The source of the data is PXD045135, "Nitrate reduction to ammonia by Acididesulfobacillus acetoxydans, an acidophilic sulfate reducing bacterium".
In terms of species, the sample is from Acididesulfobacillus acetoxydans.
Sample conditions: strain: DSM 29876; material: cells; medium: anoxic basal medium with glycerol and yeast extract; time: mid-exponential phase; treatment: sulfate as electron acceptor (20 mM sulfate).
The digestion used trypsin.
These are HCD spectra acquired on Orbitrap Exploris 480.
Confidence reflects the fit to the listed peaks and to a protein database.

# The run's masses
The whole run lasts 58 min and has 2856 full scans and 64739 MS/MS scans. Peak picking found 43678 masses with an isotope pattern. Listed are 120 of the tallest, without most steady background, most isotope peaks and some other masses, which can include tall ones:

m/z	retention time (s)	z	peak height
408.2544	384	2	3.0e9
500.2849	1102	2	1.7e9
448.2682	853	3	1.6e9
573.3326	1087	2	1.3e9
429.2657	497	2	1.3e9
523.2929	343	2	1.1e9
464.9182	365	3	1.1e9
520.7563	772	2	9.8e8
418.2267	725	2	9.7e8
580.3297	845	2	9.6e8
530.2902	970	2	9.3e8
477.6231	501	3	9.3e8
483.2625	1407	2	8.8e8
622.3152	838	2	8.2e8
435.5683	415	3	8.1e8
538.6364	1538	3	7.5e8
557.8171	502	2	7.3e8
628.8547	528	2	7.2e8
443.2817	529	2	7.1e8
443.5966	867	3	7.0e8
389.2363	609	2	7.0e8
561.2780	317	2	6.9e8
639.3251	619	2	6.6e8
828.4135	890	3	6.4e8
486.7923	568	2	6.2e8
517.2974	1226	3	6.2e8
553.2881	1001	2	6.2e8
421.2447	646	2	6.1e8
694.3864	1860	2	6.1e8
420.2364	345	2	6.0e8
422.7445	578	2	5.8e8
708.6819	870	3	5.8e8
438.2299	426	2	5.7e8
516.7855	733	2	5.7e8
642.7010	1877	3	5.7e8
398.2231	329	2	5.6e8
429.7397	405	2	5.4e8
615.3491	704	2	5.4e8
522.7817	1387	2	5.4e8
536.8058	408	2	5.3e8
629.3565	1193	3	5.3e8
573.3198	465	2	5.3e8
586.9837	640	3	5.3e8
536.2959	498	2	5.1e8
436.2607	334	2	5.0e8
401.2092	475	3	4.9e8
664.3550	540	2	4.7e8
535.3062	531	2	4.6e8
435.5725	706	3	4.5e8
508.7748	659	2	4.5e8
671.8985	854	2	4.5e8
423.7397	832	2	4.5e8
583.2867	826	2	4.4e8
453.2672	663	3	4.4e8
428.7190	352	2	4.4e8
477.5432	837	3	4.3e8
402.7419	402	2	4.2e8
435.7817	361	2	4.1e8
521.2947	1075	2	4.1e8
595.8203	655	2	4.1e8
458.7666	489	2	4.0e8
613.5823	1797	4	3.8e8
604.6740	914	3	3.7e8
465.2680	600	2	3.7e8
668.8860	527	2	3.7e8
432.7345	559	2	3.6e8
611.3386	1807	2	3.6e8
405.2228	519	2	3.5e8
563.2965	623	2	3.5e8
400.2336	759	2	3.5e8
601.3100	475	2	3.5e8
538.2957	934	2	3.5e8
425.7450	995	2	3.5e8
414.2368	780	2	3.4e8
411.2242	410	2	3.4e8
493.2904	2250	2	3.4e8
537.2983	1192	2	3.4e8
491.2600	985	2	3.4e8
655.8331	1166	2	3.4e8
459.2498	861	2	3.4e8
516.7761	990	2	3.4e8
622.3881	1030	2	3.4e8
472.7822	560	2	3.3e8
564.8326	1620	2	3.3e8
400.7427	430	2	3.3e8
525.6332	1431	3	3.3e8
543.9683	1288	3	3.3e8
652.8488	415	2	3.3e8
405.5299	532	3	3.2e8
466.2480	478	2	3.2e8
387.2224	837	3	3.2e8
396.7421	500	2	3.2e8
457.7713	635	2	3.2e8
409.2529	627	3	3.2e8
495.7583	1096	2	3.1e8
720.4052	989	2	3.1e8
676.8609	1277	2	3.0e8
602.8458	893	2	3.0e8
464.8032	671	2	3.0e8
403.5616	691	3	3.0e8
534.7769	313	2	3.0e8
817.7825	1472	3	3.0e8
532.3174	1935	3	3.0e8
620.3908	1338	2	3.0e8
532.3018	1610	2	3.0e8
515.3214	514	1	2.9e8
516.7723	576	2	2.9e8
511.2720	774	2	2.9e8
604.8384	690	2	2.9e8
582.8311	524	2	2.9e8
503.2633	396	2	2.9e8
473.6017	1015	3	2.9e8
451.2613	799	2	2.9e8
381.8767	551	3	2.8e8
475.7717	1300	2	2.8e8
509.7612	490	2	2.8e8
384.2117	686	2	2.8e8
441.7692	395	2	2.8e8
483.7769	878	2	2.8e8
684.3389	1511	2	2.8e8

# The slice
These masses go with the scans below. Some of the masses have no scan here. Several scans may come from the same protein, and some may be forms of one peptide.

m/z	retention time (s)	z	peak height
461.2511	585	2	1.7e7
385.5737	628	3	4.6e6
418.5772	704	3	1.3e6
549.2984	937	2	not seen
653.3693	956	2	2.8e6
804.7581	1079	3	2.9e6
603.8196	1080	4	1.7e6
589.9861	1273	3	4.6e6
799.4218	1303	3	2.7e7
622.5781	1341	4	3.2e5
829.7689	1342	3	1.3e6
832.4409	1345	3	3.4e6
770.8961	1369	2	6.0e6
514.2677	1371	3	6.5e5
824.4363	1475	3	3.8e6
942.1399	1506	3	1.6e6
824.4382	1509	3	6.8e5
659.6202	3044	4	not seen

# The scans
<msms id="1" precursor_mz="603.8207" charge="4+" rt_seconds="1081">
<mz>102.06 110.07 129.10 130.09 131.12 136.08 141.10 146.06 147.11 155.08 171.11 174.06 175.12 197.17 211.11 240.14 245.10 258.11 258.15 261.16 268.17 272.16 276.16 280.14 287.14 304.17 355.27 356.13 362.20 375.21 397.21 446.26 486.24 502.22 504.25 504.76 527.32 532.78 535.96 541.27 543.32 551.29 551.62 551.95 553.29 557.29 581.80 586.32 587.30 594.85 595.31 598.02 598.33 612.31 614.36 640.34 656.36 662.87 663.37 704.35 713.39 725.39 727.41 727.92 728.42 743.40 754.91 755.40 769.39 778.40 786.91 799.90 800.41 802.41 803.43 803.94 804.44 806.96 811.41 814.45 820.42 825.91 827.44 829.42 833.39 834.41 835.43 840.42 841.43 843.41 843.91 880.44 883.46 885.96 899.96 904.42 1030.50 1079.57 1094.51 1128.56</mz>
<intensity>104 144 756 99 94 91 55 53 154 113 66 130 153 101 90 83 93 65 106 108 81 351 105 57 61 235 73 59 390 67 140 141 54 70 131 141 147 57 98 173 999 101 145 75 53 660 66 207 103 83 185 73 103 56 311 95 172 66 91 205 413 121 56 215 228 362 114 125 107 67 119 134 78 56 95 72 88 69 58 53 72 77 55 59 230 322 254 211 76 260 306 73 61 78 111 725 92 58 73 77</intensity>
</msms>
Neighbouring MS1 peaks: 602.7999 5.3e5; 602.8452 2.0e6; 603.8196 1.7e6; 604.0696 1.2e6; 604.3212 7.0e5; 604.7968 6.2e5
Explained peaks: 147.11 y1 +K | 276.16 y2 +E | 446.26 y4 +GL | 543.32 y5 +P | 272.16 y5++ | 614.36 y6 +A | 662.87 y13++ | 713.39 y14++ +T | 786.91 y15++ +M[+15.9949] | 835.43 y16++ +P | 557.29 y16+++ | 355.27 b3 +KII | 527.32 b5 +GD | 656.36 b6 +E | 743.40 b7 +S | 799.90 b15++ | 843.41 b16++ +S | 899.96 b17++ +L | 129.10 y1-H2O | 130.09 y1-NH3 | 258.15 y2-H2O | 1079.57 y11-H2O | 754.91 y15-CH4SO++ | 778.40 y15-NH3++ | 725.39 b7-H2O | 834.41 b16-H2O++ | 268.17 int PGL | 397.21 int PGLE | 102.06 Imm-E | 663.37 y13++ isotope | 843.91 b16++ isotope
Best candidate: KIIGDESPM[+15.9949]TARPADSLAPGLEK - 99%
Source protein: Acetyl-CoA carboxylase (DEACI_2500, A0A8S0WGS3)

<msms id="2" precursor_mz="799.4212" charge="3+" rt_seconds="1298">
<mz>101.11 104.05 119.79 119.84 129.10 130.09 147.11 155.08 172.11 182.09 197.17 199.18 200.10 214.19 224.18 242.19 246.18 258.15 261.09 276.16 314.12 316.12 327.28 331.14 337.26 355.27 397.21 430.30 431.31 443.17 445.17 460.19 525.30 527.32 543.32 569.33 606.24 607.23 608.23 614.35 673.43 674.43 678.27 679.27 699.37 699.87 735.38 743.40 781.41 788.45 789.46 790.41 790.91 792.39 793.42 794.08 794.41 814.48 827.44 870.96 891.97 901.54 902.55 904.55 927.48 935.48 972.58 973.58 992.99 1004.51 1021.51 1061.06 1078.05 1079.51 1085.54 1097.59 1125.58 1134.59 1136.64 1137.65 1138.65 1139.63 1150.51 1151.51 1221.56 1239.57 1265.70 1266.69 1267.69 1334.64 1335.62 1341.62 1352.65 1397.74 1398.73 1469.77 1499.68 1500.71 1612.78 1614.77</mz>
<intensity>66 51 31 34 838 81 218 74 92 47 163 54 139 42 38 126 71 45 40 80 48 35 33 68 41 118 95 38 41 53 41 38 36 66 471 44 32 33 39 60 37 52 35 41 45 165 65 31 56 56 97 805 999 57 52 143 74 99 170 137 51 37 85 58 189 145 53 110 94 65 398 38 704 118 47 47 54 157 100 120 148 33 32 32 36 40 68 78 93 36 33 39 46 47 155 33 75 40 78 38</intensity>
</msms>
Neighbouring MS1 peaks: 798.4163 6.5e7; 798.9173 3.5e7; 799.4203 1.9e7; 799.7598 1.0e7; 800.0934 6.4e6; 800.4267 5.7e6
Against scan 1, this peptide measures about 16.01 Da lighter. The peaks in common include that scan's b3, b5, b7, y1, y2, y5 and y6. Shifted by that mass, divided by the ion's charge: that scan's b17++ to 891.97, y16++ to 827.44.
Explained peaks: 147.11 y1 +K | 276.16 y2 +E | 543.32 y5 +PGL | 614.35 y6 +A | 814.48 y8 +SL | 1097.59 y11 +PAD | 827.44 y16++ | 870.96 y17++ +S | 935.48 y18++ +E | 992.99 y19++ +D | 1021.51 y20++ +G | 1078.05 y21++ +I | 1134.59 y22++ +I | 242.19 b2 +KI | 355.27 b3 +I | 527.32 b5 +GD | 743.40 b7 +ES | 891.97 b17++ | 927.48 b18++ +A | 1004.51 b20++ +PG | 1061.06 b21++ +L | 1125.58 b22++ +E | 129.10 y1-H2O | 130.09 y1-NH3 | 258.15 y2-H2O | 525.30 y5-H2O | 224.18 b2-H2O | 337.26 b3-H2O | 101.11 a1 | 214.19 a2 | 327.28 a3 | 793.42 p-H2O+++ | 397.21 int PGLE | 104.05 Imm-M
Best candidate: KIIGDESPMTARPADSLAPGLEK - 90%
Source protein: Acetyl-CoA carboxylase (DEACI_2500, A0A8S0WGS3)
Further peaks fit a co-eluting peptide: QAMEYAIDKDALVK (2+, m/z 797.92): 200.10 b2 | 246.18 y2 | 331.14 b3 | 430.30 y4 | 460.19 b4 | 673.43 y6 | 788.45 y7 | 901.54 y8 | 972.58 y9

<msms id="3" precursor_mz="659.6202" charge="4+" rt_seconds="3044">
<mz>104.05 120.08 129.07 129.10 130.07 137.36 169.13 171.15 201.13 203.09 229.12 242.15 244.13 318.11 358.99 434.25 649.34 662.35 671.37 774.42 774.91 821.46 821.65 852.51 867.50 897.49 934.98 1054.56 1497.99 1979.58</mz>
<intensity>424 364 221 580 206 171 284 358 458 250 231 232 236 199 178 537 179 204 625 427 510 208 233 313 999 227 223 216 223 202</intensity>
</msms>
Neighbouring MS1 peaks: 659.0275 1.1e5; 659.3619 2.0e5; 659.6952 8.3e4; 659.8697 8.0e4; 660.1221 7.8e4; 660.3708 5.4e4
Explained peaks: no assignments
Best candidate: no peptide assigned

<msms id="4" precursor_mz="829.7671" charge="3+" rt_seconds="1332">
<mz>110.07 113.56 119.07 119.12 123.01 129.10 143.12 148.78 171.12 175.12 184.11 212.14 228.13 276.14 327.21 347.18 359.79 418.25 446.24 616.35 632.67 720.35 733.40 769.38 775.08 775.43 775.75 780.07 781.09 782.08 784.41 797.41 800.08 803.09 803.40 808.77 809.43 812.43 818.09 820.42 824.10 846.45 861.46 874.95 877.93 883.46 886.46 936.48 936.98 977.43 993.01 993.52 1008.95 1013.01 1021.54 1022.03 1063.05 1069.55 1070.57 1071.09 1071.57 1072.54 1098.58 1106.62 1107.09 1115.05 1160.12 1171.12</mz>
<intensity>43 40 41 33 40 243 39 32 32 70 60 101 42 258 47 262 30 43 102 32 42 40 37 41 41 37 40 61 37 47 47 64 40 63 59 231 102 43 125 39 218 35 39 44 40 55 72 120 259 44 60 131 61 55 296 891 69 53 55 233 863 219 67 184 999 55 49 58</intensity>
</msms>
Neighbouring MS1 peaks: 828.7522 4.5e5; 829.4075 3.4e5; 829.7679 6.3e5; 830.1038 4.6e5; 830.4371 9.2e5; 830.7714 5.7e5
Explained peaks: 175.12 y1 +R | 733.40 y6 | 861.46 y7 +Q | 1069.55 y9 +AH | 936.48 y16++ | 993.01 y17++ +I | 1021.54 y18++ +G | 276.14 b2 +M[+15.9949]K | 347.18 b3 +A | 446.24 b4 +V | 616.35 b6 +GI | 1013.01 y18-NH3++ | 212.14 b2-CH4SO | 418.25 a4 | 824.10 p-NH3+++ | 228.13 int AVG | 110.07 Imm-H | 936.98 y16++ isotope | 993.52 y17++ isotope
Best candidate: M[+15.9949]KAVGITDTTLRDAHQSLWATR - 90%
Source protein: Acetyl-CoA carboxylase (DEACI_2500, A0A8S0WGS3)

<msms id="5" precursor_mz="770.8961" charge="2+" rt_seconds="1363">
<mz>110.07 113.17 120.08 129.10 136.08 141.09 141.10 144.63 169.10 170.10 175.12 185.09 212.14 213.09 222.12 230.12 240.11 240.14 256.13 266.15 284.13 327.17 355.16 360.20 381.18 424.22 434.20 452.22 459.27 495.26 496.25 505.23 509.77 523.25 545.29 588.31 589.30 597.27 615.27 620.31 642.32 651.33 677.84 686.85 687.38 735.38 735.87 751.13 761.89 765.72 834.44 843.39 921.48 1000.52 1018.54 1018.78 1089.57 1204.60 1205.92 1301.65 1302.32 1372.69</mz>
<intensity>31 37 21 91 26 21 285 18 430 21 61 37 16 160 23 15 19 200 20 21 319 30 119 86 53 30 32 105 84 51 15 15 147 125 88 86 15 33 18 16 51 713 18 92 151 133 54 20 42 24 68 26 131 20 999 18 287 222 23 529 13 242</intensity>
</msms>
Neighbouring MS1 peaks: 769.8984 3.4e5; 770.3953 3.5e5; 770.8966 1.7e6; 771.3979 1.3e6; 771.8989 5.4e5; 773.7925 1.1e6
Explained peaks: 175.12 y1 +R | 360.20 y3 +GQ | 459.27 y4 +V | 588.31 y5 +E | 687.38 y6 +V | 921.48 y8 +SF | 1018.54 y9 +P | 509.77 y9++ | 1089.57 y10 +A | 545.29 y10++ | 1204.60 y11 +D | 1301.65 y12 +P | 651.33 y12++ | 1372.69 y13 +A | 686.85 y13++ | 735.38 y14++ +P | 169.10 b2 +AP | 240.14 b3 +A | 452.22 b5 +PD | 523.25 b6 +A | 620.31 b7 +P | 1000.52 y9-H2O | 677.84 y13-H2O++ | 222.12 b3-H2O | 434.20 b5-H2O | 141.10 a2 | 212.14 a3 | 495.26 a6 | 761.89 p-H2O++ | 185.09 int PS | 213.09 int PD | 256.13 int APS | 266.15 int PAP | 284.13 int APD | 355.16 int APDA | 381.18 int PAPD | 120.08 Imm-F | 170.10 b2 isotope
Best candidate: APAPDAPSFVEVGQR - 99%
Source protein: Acetyl-CoA carboxylase (DEACI_2500, A0A8S0WGS3)

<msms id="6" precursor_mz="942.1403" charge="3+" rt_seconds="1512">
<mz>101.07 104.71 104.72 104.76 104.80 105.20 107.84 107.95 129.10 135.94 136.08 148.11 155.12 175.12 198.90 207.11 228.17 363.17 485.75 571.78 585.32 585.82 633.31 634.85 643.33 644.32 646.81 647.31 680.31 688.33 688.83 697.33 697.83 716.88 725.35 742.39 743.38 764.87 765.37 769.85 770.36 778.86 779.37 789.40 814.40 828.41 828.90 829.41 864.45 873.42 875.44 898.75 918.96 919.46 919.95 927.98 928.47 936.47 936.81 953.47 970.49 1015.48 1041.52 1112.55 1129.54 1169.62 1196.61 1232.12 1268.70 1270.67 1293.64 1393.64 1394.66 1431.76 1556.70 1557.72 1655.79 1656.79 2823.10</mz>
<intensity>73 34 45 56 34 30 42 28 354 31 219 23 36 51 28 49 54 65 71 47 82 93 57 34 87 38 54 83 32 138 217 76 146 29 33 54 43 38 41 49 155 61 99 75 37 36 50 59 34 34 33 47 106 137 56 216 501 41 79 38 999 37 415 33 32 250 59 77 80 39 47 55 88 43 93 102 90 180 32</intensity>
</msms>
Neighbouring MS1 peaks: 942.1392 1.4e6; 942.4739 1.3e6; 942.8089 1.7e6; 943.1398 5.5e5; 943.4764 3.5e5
Explained peaks: 175.12 y1 +R | 643.33 y5 | 742.39 y6 +V | 873.42 y7 +M | 970.49 y8 +P | 485.75 y8++ | 1041.52 y9 +A | 1169.62 y10 +K | 585.32 y10++ | 1268.70 y11 +V | 634.85 y11++ | 1431.76 y12 +Y | 363.17 b3 +YAQ | 633.31 b6 +AQA | 789.40 b7 +R | 1129.54 b10 +PEN | 646.81 b11++ +Y | 1393.64 b12 +T | 697.33 b12++ | 778.86 b13++ +Y | 1655.79 b14 +V | 828.41 b14++ | 927.98 b16++ +KA | 725.35 y6-NH3 | 953.47 y8-NH3 | 688.33 b12-H2O++ | 688.83 b12-NH3++ | 769.85 b13-H2O++ | 770.36 b13-NH3++ | 918.96 b16-H2O++ | 919.46 b16-NH3++ | 207.11 a2 | 936.47 p-NH3+++ | 228.17 int VK | 101.07 Imm-Q | 136.08 Imm-Y | 585.82 y10++ isotope | 647.31 b11++ isotope | 779.37 b13++ isotope | 936.81 p-NH3+++ isotope
Best candidate: YAQAQARPENYTYVKAPMVGTFYR - 99%
Source protein: Acetyl-CoA carboxylase (DEACI_2500, A0A8S0WGS3)

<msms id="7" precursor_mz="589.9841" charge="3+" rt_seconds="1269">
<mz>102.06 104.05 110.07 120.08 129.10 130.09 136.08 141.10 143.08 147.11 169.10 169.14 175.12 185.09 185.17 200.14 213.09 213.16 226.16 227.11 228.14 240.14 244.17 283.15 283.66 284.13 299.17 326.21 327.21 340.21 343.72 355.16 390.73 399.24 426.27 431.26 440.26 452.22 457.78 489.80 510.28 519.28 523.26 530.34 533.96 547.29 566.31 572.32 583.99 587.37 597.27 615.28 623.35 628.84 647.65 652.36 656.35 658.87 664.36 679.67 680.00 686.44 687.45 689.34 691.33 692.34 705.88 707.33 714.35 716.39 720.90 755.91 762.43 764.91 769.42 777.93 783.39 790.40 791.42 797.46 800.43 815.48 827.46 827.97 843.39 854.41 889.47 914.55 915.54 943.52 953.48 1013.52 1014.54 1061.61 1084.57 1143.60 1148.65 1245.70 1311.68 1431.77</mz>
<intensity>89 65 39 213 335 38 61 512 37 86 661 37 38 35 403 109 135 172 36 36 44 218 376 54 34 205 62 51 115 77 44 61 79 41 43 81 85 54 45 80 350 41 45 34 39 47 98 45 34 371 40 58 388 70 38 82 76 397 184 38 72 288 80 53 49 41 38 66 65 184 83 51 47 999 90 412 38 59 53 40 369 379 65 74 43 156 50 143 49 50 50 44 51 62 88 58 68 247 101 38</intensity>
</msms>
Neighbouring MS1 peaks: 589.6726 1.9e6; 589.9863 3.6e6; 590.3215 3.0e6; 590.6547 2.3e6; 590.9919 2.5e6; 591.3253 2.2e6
Relative to scan 5, this peptide measures about 227.15 Da heavier. Recurring here: scan 5's b2, b3, b5 and b6. Moved by the same mass, divided by the ion's charge: that scan's y4 to 686.44 (y6 here), y5 to 815.48 (y7 here), y8 to 1148.65 (y10 here), y9 to 1245.70 (y11 here), y9++ to 623.35 (y11++ here).
Explained peaks: 147.11 y1 +K | 530.34 y4 +QRV | 587.37 y5 +G | 686.44 y6 +V | 343.72 y6++ | 815.48 y7 +E | 914.55 y8 +V | 457.78 y8++ | 1061.61 y9 +F | 1148.65 y10 +S | 1245.70 y11 +P | 623.35 y11++ | 658.87 y12++ +A | 1431.77 y13 +D | 716.39 y13++ | 764.91 y14++ +P | 510.28 y14+++ | 800.43 y15++ +A | 533.96 y15+++ | 169.10 b2 +AP | 240.14 b3 +A | 452.22 b5 +PD | 523.26 b6 +A | 854.41 b9 +PSF | 953.48 b10 +V | 129.10 y1-H2O | 130.09 y1-NH3 | 797.46 y7-H2O | 399.24 y7-H2O++ | 566.31 y10-NH3++ | 755.91 y14-H2O++ | 689.34 b8-H2O | 141.10 a2 | 583.99 p-H2O+++ | 185.09 int PS | 213.09 int PD | 284.13 int APD | 355.16 int APDA | 615.28 int PDAPSF | 102.06 Imm-E | 120.08 Imm-F
Best candidate: APAPDAPSFVEVGQRVK - 90%
Source protein: Acetyl-CoA carboxylase (DEACI_2500, A0A8S0WGS3)
Further peaks fit a co-eluting peptide: LVNIAIEAYKHRDPK (3+, m/z 589.67): 213.16 b2 | 244.17 y2 | 327.21 b3 | 652.36 y5 | 943.52 y7 | 1143.60 y9

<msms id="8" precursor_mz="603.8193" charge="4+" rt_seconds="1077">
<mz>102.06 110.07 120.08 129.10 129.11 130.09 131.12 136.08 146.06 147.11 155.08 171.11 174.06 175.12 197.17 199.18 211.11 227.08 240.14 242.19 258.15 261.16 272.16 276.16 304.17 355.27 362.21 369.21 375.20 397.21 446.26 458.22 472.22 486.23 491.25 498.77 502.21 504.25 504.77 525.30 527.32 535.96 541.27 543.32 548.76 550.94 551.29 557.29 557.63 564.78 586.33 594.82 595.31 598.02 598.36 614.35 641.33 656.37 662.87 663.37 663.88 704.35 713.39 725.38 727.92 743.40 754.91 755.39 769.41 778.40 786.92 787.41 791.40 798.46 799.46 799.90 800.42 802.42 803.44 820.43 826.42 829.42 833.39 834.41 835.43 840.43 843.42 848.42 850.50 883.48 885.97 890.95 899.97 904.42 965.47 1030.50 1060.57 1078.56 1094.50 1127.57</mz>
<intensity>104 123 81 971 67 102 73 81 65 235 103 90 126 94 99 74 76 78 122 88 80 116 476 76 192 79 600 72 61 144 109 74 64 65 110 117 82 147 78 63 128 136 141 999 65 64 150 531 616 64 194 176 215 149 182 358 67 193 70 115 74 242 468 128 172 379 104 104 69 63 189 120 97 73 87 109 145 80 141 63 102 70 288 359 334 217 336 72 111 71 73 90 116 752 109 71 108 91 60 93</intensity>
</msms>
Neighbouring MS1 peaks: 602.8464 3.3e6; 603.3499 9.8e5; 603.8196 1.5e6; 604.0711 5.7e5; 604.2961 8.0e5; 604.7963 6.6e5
The same precursor as scan 1 and at about the same time. Recurring here: scan 1's y5, y5++, y6, y13++, y14++, y15++, y16++ and y16+++.
Explained peaks: 147.11 y1 +K | 276.16 y2 +E | 446.26 y4 +GL | 543.32 y5 +P | 272.16 y5++ | 614.35 y6 +A | 662.87 y13++ | 713.39 y14++ +T | 786.92 y15++ +M[+15.9949] | 835.43 y16++ +P | 557.29 y16+++ | 242.19 b2 +KI | 355.27 b3 +I | 527.32 b5 +GD | 656.37 b6 +E | 743.40 b7 +S | 799.90 b15++ | 843.42 b16++ +S | 899.97 b17++ +L | 129.10 y1-H2O | 130.09 y1-NH3 | 258.15 y2-H2O | 525.30 y5-H2O | 754.91 y15-CH4SO++ | 778.40 y15-NH3++ | 803.44 y16-CH4SO++ | 826.42 y16-H2O++ | 725.38 b7-H2O | 791.40 b15-NH3++ | 834.41 b16-H2O++ | 890.95 b17-H2O++ | 369.21 int SLAP | 397.21 int PGLE | 102.06 Imm-E | 129.11 Imm-R | 557.63 y16+++ isotope
Best candidate: KIIGDESPM[+15.9949]TARPADSLAPGLEK - 99%
Source protein: Acetyl-CoA carboxylase (DEACI_2500, A0A8S0WGS3)

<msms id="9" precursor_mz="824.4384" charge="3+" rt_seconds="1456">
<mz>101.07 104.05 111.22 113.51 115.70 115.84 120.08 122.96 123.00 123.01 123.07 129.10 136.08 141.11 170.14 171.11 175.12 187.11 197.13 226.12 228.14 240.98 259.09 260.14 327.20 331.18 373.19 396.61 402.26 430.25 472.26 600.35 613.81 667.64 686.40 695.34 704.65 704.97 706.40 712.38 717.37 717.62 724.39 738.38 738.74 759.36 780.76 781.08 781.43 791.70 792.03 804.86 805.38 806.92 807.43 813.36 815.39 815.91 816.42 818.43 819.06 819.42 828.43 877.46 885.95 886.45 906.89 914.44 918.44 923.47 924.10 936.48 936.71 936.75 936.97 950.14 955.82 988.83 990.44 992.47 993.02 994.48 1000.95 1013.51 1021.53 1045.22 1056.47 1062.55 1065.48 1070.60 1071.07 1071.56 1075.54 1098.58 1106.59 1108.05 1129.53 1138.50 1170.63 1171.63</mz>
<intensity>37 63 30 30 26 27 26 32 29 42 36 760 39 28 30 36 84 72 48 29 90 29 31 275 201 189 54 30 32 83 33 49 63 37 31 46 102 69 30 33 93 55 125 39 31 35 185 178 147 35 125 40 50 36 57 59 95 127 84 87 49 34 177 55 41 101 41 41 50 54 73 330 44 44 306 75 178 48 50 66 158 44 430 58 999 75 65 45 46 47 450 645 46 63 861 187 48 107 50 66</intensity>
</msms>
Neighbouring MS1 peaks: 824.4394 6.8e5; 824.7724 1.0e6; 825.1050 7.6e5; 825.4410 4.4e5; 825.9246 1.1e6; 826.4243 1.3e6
Against scan 4, the neutral mass is about 15.99 Da lighter. The peaks in common include scan 4's y1, y16++, y17++ and y18++. Moved by the same mass: that scan's b3 to 331.18, b4 to 430.25, b6 to 600.35.
Explained peaks: 175.12 y1 +R | 828.43 y14++ | 885.95 y15++ +D | 936.48 y16++ +T | 993.02 y17++ +I | 1021.53 y18++ +G | 1071.07 y19++ +V | 1106.59 y20++ +A | 1170.63 y21++ +K | 260.14 b2 +MK | 331.18 b3 +A | 430.25 b4 +V | 600.35 b6 +GI | 816.42 b8 +TD | 1098.58 b20++ | 1062.55 y19-NH3++ | 818.43 p-H2O+++ | 228.14 int AVG | 472.26 int LWAT | 101.07 Imm-Q | 104.05 Imm-M
Best candidate: MKAVGITDTTLRDAHQSLWATR - 90%
Source protein: Acetyl-CoA carboxylase (DEACI_2500, A0A8S0WGS3)

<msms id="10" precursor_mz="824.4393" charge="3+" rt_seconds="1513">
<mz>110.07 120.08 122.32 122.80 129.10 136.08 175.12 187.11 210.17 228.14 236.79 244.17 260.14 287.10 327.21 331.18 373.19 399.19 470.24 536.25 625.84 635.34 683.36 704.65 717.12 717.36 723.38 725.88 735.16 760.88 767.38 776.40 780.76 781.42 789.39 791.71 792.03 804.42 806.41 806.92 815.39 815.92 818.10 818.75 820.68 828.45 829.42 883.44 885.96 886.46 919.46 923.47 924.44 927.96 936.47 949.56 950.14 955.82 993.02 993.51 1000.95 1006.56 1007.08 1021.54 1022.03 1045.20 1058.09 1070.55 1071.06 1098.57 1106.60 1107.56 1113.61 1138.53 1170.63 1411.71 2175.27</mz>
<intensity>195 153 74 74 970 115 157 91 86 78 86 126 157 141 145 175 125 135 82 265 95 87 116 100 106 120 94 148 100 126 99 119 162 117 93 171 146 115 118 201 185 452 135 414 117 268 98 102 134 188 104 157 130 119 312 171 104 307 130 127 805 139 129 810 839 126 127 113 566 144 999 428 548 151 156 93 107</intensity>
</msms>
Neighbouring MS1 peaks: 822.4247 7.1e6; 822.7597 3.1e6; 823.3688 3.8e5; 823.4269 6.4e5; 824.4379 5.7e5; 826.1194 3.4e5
The same precursor as scan 9. The peaks in common include scan 9's y14++, y15++, y16++, y17++, y18++, y19++, y20++ and y21++.
Explained peaks: 175.12 y1 +R | 828.45 y14++ | 885.96 y15++ +D | 936.47 y16++ +T | 993.02 y17++ +I | 1021.54 y18++ +G | 1071.06 y19++ +V | 1106.60 y20++ +A | 1170.63 y21++ +K | 780.76 y21+++ | 260.14 b2 +MK | 331.18 b3 +A | 1098.57 b20++ | 927.96 y16-NH3++ | 470.24 b5-NH3 | 1113.61 b11-H2O | 818.75 p-NH3+++ | 228.14 int AVG | 110.07 Imm-H
Best candidate: MKAVGITDTTLRDAHQSLWATR - 90%
Source protein: Acetyl-CoA carboxylase (DEACI_2500, A0A8S0WGS3)

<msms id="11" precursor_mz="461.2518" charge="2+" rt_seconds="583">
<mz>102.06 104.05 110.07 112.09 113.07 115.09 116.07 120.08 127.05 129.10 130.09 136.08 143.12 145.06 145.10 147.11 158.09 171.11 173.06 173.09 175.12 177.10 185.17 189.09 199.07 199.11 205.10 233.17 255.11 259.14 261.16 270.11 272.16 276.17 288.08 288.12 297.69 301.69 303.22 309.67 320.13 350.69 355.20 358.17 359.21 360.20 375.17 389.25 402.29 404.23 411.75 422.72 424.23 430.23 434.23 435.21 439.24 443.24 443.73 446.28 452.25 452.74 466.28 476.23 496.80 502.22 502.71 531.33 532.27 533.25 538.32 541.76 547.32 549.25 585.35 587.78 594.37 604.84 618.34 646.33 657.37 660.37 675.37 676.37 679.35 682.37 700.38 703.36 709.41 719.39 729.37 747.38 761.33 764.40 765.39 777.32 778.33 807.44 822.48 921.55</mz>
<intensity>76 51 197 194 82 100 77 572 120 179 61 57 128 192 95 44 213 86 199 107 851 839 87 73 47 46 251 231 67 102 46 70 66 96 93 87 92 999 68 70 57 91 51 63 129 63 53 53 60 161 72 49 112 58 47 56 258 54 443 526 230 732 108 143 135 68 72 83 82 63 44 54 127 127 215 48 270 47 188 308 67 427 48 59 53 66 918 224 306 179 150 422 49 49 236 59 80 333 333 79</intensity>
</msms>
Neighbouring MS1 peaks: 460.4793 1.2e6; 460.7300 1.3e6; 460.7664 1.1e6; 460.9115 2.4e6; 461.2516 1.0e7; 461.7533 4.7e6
Explained peaks: 175.12 y1 +R | 276.17 y2 +T | 389.25 y3 +L | 446.28 y4 +G | 301.69 y5++ +R | 359.21 y6++ +D | 205.10 b2 +GF | 320.13 b3 +D | 476.23 b4 +R | 533.25 b5 +G | 646.33 b6 +L | 747.38 b7 +T | 158.09 y1-NH3 | 259.14 y2-NH3 | 585.35 y5-NH3 | 700.38 y6-NH3 | 350.69 y6-NH3++ | 424.23 y7-NH3++ | 729.37 b7-H2O | 177.10 a2 | 719.39 a7 | 452.25 p-H2O++ | 452.74 p-NH3++ | 143.12 int GL-CO | 171.11 int GL | 272.16 int GLT | 112.09 Imm-R-NH3 | 120.08 Imm-F
Best candidate: GFDRGLTR - 99%
Source protein: Acetyl-CoA carboxylase (DEACI_2500, A0A8S0WGS3)
Further peaks fit a co-eluting peptide: DGDTAVIDYRKK (3+, m/z 460.91): 147.11 y1 | 173.06 b2 | 288.08 b3 | 594.37 y4 | 709.41 y5 | 822.48 y6 | 921.55 y7

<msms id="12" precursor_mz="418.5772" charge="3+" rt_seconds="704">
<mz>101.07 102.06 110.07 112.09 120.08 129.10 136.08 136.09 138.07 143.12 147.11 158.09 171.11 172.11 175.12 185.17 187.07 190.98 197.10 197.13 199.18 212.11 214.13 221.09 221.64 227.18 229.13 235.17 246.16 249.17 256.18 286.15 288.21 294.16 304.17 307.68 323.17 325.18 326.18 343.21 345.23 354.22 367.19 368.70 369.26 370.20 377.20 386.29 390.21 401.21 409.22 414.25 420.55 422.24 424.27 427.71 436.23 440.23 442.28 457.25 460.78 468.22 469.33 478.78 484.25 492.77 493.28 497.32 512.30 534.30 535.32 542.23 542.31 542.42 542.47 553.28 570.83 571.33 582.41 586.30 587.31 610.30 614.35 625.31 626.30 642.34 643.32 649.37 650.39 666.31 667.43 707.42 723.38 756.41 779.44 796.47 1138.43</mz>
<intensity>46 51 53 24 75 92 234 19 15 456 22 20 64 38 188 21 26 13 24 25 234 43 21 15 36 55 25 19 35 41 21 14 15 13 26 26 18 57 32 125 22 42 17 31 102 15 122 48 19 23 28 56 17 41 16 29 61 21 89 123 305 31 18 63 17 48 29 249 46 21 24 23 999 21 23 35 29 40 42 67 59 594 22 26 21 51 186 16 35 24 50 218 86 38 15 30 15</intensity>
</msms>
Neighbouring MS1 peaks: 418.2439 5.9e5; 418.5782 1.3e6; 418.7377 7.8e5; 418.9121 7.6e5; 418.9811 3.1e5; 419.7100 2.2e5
Explained peaks: 175.12 y1 +R | 246.16 y2 +A | 345.23 y3 +V | 442.28 y4 +P | 221.64 y4++ | 707.42 y7 +PPA | 354.22 y7++ | 460.78 y9++ +GR | 542.31 y10++ +Y | 171.11 b2 +GL | 158.09 y1-NH3 | 229.13 y2-NH3 | 143.12 a2 | 197.13 int PV | 214.13 int GR | 221.09 int YG | 377.20 int YGR | 112.09 Imm-R-NH3 | 136.08 Imm-Y
Best candidate: GLYGRPPAPVAR - 95%
Source protein: Acetyl-CoA carboxylase (DEACI_2500, A0A8S0WGS3)
Further peaks fit a co-eluting peptide: RVIQLGENPAR (3+, m/z 418.24): 256.18 b2 | 343.21 y3 | 369.26 b3 | 457.25 y4 | 497.32 b4 | 586.30 y5 | 643.32 y6 | 667.43 b6 | 756.41 y7

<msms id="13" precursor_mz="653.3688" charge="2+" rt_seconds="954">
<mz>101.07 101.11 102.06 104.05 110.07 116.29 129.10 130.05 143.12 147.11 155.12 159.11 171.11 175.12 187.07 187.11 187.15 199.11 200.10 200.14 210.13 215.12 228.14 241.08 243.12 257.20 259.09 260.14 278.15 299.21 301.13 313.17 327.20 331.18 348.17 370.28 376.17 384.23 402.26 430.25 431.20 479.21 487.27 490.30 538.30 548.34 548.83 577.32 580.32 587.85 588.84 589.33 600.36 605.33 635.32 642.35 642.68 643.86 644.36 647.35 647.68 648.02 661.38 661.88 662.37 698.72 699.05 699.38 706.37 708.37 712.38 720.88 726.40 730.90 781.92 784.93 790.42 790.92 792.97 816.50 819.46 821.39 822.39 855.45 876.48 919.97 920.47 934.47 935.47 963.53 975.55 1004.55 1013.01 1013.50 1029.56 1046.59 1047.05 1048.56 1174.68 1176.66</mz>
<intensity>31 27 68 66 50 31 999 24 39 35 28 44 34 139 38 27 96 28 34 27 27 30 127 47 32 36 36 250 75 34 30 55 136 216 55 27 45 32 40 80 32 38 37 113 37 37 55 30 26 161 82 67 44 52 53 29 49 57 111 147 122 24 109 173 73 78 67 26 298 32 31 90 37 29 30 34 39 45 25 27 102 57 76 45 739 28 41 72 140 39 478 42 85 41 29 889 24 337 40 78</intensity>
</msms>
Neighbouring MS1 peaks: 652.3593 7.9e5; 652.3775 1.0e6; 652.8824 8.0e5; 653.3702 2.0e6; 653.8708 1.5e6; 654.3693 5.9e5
Compared with scan 9, this peptide measures about 1165.57 Da lighter. Recurring here: scan 9's b2, b3, b4, b6 and y1. Shifted by that mass, divided by the ion's charge: scan 9's y21++ to 587.85 (y11++ here).
Explained peaks: 175.12 y1 +R | 490.30 y4 +TTL | 605.33 y5 +D | 706.37 y6 +T | 819.46 y7 +I | 876.48 y8 +G | 975.55 y9 +V | 1046.59 y10 +A | 1174.68 y11 +K | 587.85 y11++ | 260.14 b2 +MK | 331.18 b3 +A | 430.25 b4 +V | 487.27 b5 +G | 600.36 b6 +I | 1029.56 y10-NH3 | 243.12 b2-NH3 | 313.17 b3-H2O | 402.26 a4 | 644.36 p-H2O++ | 143.12 int AV-CO | 171.11 int AV | 200.14 int KA | 228.14 int AVG | 299.21 int KAV | 101.11 Imm-K | 104.05 Imm-M
Best candidate: MKAVGITDTTLR - 99%
Source protein: Acetyl-CoA carboxylase (DEACI_2500, A0A8S0WGS3)

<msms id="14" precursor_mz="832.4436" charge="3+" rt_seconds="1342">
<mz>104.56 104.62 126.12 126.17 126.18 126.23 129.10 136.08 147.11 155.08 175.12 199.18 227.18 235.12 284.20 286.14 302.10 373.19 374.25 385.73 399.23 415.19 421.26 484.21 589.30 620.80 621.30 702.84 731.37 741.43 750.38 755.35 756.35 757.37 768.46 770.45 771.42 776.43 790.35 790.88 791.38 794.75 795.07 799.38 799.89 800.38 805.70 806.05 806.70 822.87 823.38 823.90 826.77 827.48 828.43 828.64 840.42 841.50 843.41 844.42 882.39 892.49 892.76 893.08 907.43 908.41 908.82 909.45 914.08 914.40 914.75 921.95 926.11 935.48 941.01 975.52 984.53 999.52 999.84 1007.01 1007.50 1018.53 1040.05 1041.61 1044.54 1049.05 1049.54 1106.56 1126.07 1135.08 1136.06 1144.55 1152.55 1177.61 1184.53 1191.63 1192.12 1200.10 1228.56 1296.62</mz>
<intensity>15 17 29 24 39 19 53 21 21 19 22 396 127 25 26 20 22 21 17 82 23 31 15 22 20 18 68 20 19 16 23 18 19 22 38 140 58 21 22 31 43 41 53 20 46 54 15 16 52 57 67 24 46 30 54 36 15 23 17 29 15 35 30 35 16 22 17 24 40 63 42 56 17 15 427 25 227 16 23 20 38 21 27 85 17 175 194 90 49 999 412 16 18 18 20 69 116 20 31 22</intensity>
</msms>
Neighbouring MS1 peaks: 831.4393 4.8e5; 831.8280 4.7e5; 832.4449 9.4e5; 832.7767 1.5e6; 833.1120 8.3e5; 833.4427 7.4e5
Explained peaks: 175.12 y1 +R | 374.25 y3 +KA | 770.45 y7 | 385.73 y7++ | 841.50 y8 +A | 421.26 y8++ | 1041.61 y10 +SL | 776.43 y15++ | 892.49 y17++ +MT | 941.01 y18++ +P | 984.53 y19++ +S | 1049.05 y20++ +E | 1106.56 y21++ +D | 1135.08 y22++ +G | 1191.63 y23++ +I | 794.75 y23+++ | 227.18 b2 +II | 284.20 b3 +G | 399.23 b4 +D | 843.41 b8 | 975.52 y19-H2O++ | 1040.05 y20-H2O++ | 1126.07 y22-H2O++ | 199.18 a2 | 826.77 p-NH3+++ | 155.08 int PG | 286.14 int IGD | 302.10 int GDE | 415.19 int IGDE
Best candidate: IIGDESPMTARPADSLAPGLEKAR - 99%
Source protein: Acetyl-CoA carboxylase (DEACI_2500, A0A8S0WGS3)

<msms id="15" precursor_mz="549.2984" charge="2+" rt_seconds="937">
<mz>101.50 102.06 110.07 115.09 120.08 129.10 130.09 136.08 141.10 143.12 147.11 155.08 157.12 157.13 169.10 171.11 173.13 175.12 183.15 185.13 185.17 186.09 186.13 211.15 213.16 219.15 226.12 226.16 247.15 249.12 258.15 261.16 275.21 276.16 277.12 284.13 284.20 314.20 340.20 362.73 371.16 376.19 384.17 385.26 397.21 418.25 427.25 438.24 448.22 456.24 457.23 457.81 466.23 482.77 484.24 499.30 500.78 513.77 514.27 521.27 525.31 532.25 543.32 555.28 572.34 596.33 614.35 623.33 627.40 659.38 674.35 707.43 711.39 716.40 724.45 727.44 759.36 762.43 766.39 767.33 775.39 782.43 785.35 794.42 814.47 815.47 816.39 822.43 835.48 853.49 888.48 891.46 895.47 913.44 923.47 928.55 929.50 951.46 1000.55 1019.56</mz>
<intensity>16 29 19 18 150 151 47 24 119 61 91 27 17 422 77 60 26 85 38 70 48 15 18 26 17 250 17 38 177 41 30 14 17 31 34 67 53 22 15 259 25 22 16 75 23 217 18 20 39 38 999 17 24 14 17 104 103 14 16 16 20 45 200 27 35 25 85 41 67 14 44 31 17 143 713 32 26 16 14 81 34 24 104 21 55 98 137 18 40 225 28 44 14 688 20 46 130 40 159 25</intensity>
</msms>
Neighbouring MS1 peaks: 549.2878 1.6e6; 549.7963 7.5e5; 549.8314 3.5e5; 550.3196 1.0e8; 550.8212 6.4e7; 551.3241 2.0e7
Compared with scan 2, this peptide measures about 1298.66 Da lighter. Recurring here: scan 2's y1, y2, y5, y6 and y8.
Explained peaks: 147.11 y1 +K | 276.16 y2 +E | 543.32 y5 +PGL | 614.35 y6 +A | 727.44 y7 +L | 814.47 y8 +S | 929.50 y9 +D | 1000.55 y10 +A | 169.10 b2 +PA | 284.13 b3 +D | 371.16 b4 +S | 484.24 b5 +L | 555.28 b6 +A | 129.10 y1-H2O | 130.09 y1-NH3 | 258.15 y2-H2O | 525.31 y5-H2O | 456.24 y9-H2O++ | 466.23 b5-H2O | 141.10 a2 | 102.06 Imm-E
Best candidate: PADSLAPGLEK - 99%
Source protein: Acetyl-CoA carboxylase (DEACI_2500, A0A8S0WGS3)

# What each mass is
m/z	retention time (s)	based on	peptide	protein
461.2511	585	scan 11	GFDRGLTR	Acetyl-CoA carboxylase (A0A8S0WGS3)
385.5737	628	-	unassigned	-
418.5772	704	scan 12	GLYGRPPAPVAR	Acetyl-CoA carboxylase (A0A8S0WGS3)
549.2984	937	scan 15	PADSLAPGLEK	Acetyl-CoA carboxylase (A0A8S0WGS3)
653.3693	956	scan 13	MKAVGITDTTLR	Acetyl-CoA carboxylase (A0A8S0WGS3)
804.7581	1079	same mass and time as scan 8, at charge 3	KIIGDESPM[+15.9949]TARPADSLAPGLEK	Acetyl-CoA carboxylase (A0A8S0WGS3)
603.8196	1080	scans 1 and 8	KIIGDESPM[+15.9949]TARPADSLAPGLEK	Acetyl-CoA carboxylase (A0A8S0WGS3)
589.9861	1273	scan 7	APAPDAPSFVEVGQRVK	Acetyl-CoA carboxylase (A0A8S0WGS3)
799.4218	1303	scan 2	KIIGDESPMTARPADSLAPGLEK	Acetyl-CoA carboxylase (A0A8S0WGS3)
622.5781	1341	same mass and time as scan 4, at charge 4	M[+15.9949]KAVGITDTTLRDAHQSLWATR	Acetyl-CoA carboxylase (A0A8S0WGS3)
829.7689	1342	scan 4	M[+15.9949]KAVGITDTTLRDAHQSLWATR	Acetyl-CoA carboxylase (A0A8S0WGS3)
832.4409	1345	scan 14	IIGDESPMTARPADSLAPGLEKAR	Acetyl-CoA carboxylase (A0A8S0WGS3)
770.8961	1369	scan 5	APAPDAPSFVEVGQR	Acetyl-CoA carboxylase (A0A8S0WGS3)
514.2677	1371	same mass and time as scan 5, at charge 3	APAPDAPSFVEVGQR	Acetyl-CoA carboxylase (A0A8S0WGS3)
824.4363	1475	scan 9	MKAVGITDTTLRDAHQSLWATR	Acetyl-CoA carboxylase (A0A8S0WGS3)
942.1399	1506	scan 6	YAQAQARPENYTYVKAPMVGTFYR	Acetyl-CoA carboxylase (A0A8S0WGS3)
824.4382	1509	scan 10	MKAVGITDTTLRDAHQSLWATR	Acetyl-CoA carboxylase (A0A8S0WGS3)
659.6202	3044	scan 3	unassigned	-

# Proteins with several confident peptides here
- Scans 1, 2, 4, 5, 6, 7, 8, 9, 10, 11, 12, 13, 14 and 15: 10 peptides of Acetyl-CoA carboxylase (DEACI_2500, A0A8S0WGS3). These scans cover residues 1-22, 278-285, 371-382, 387-411 and 541-581 of its 628 residues.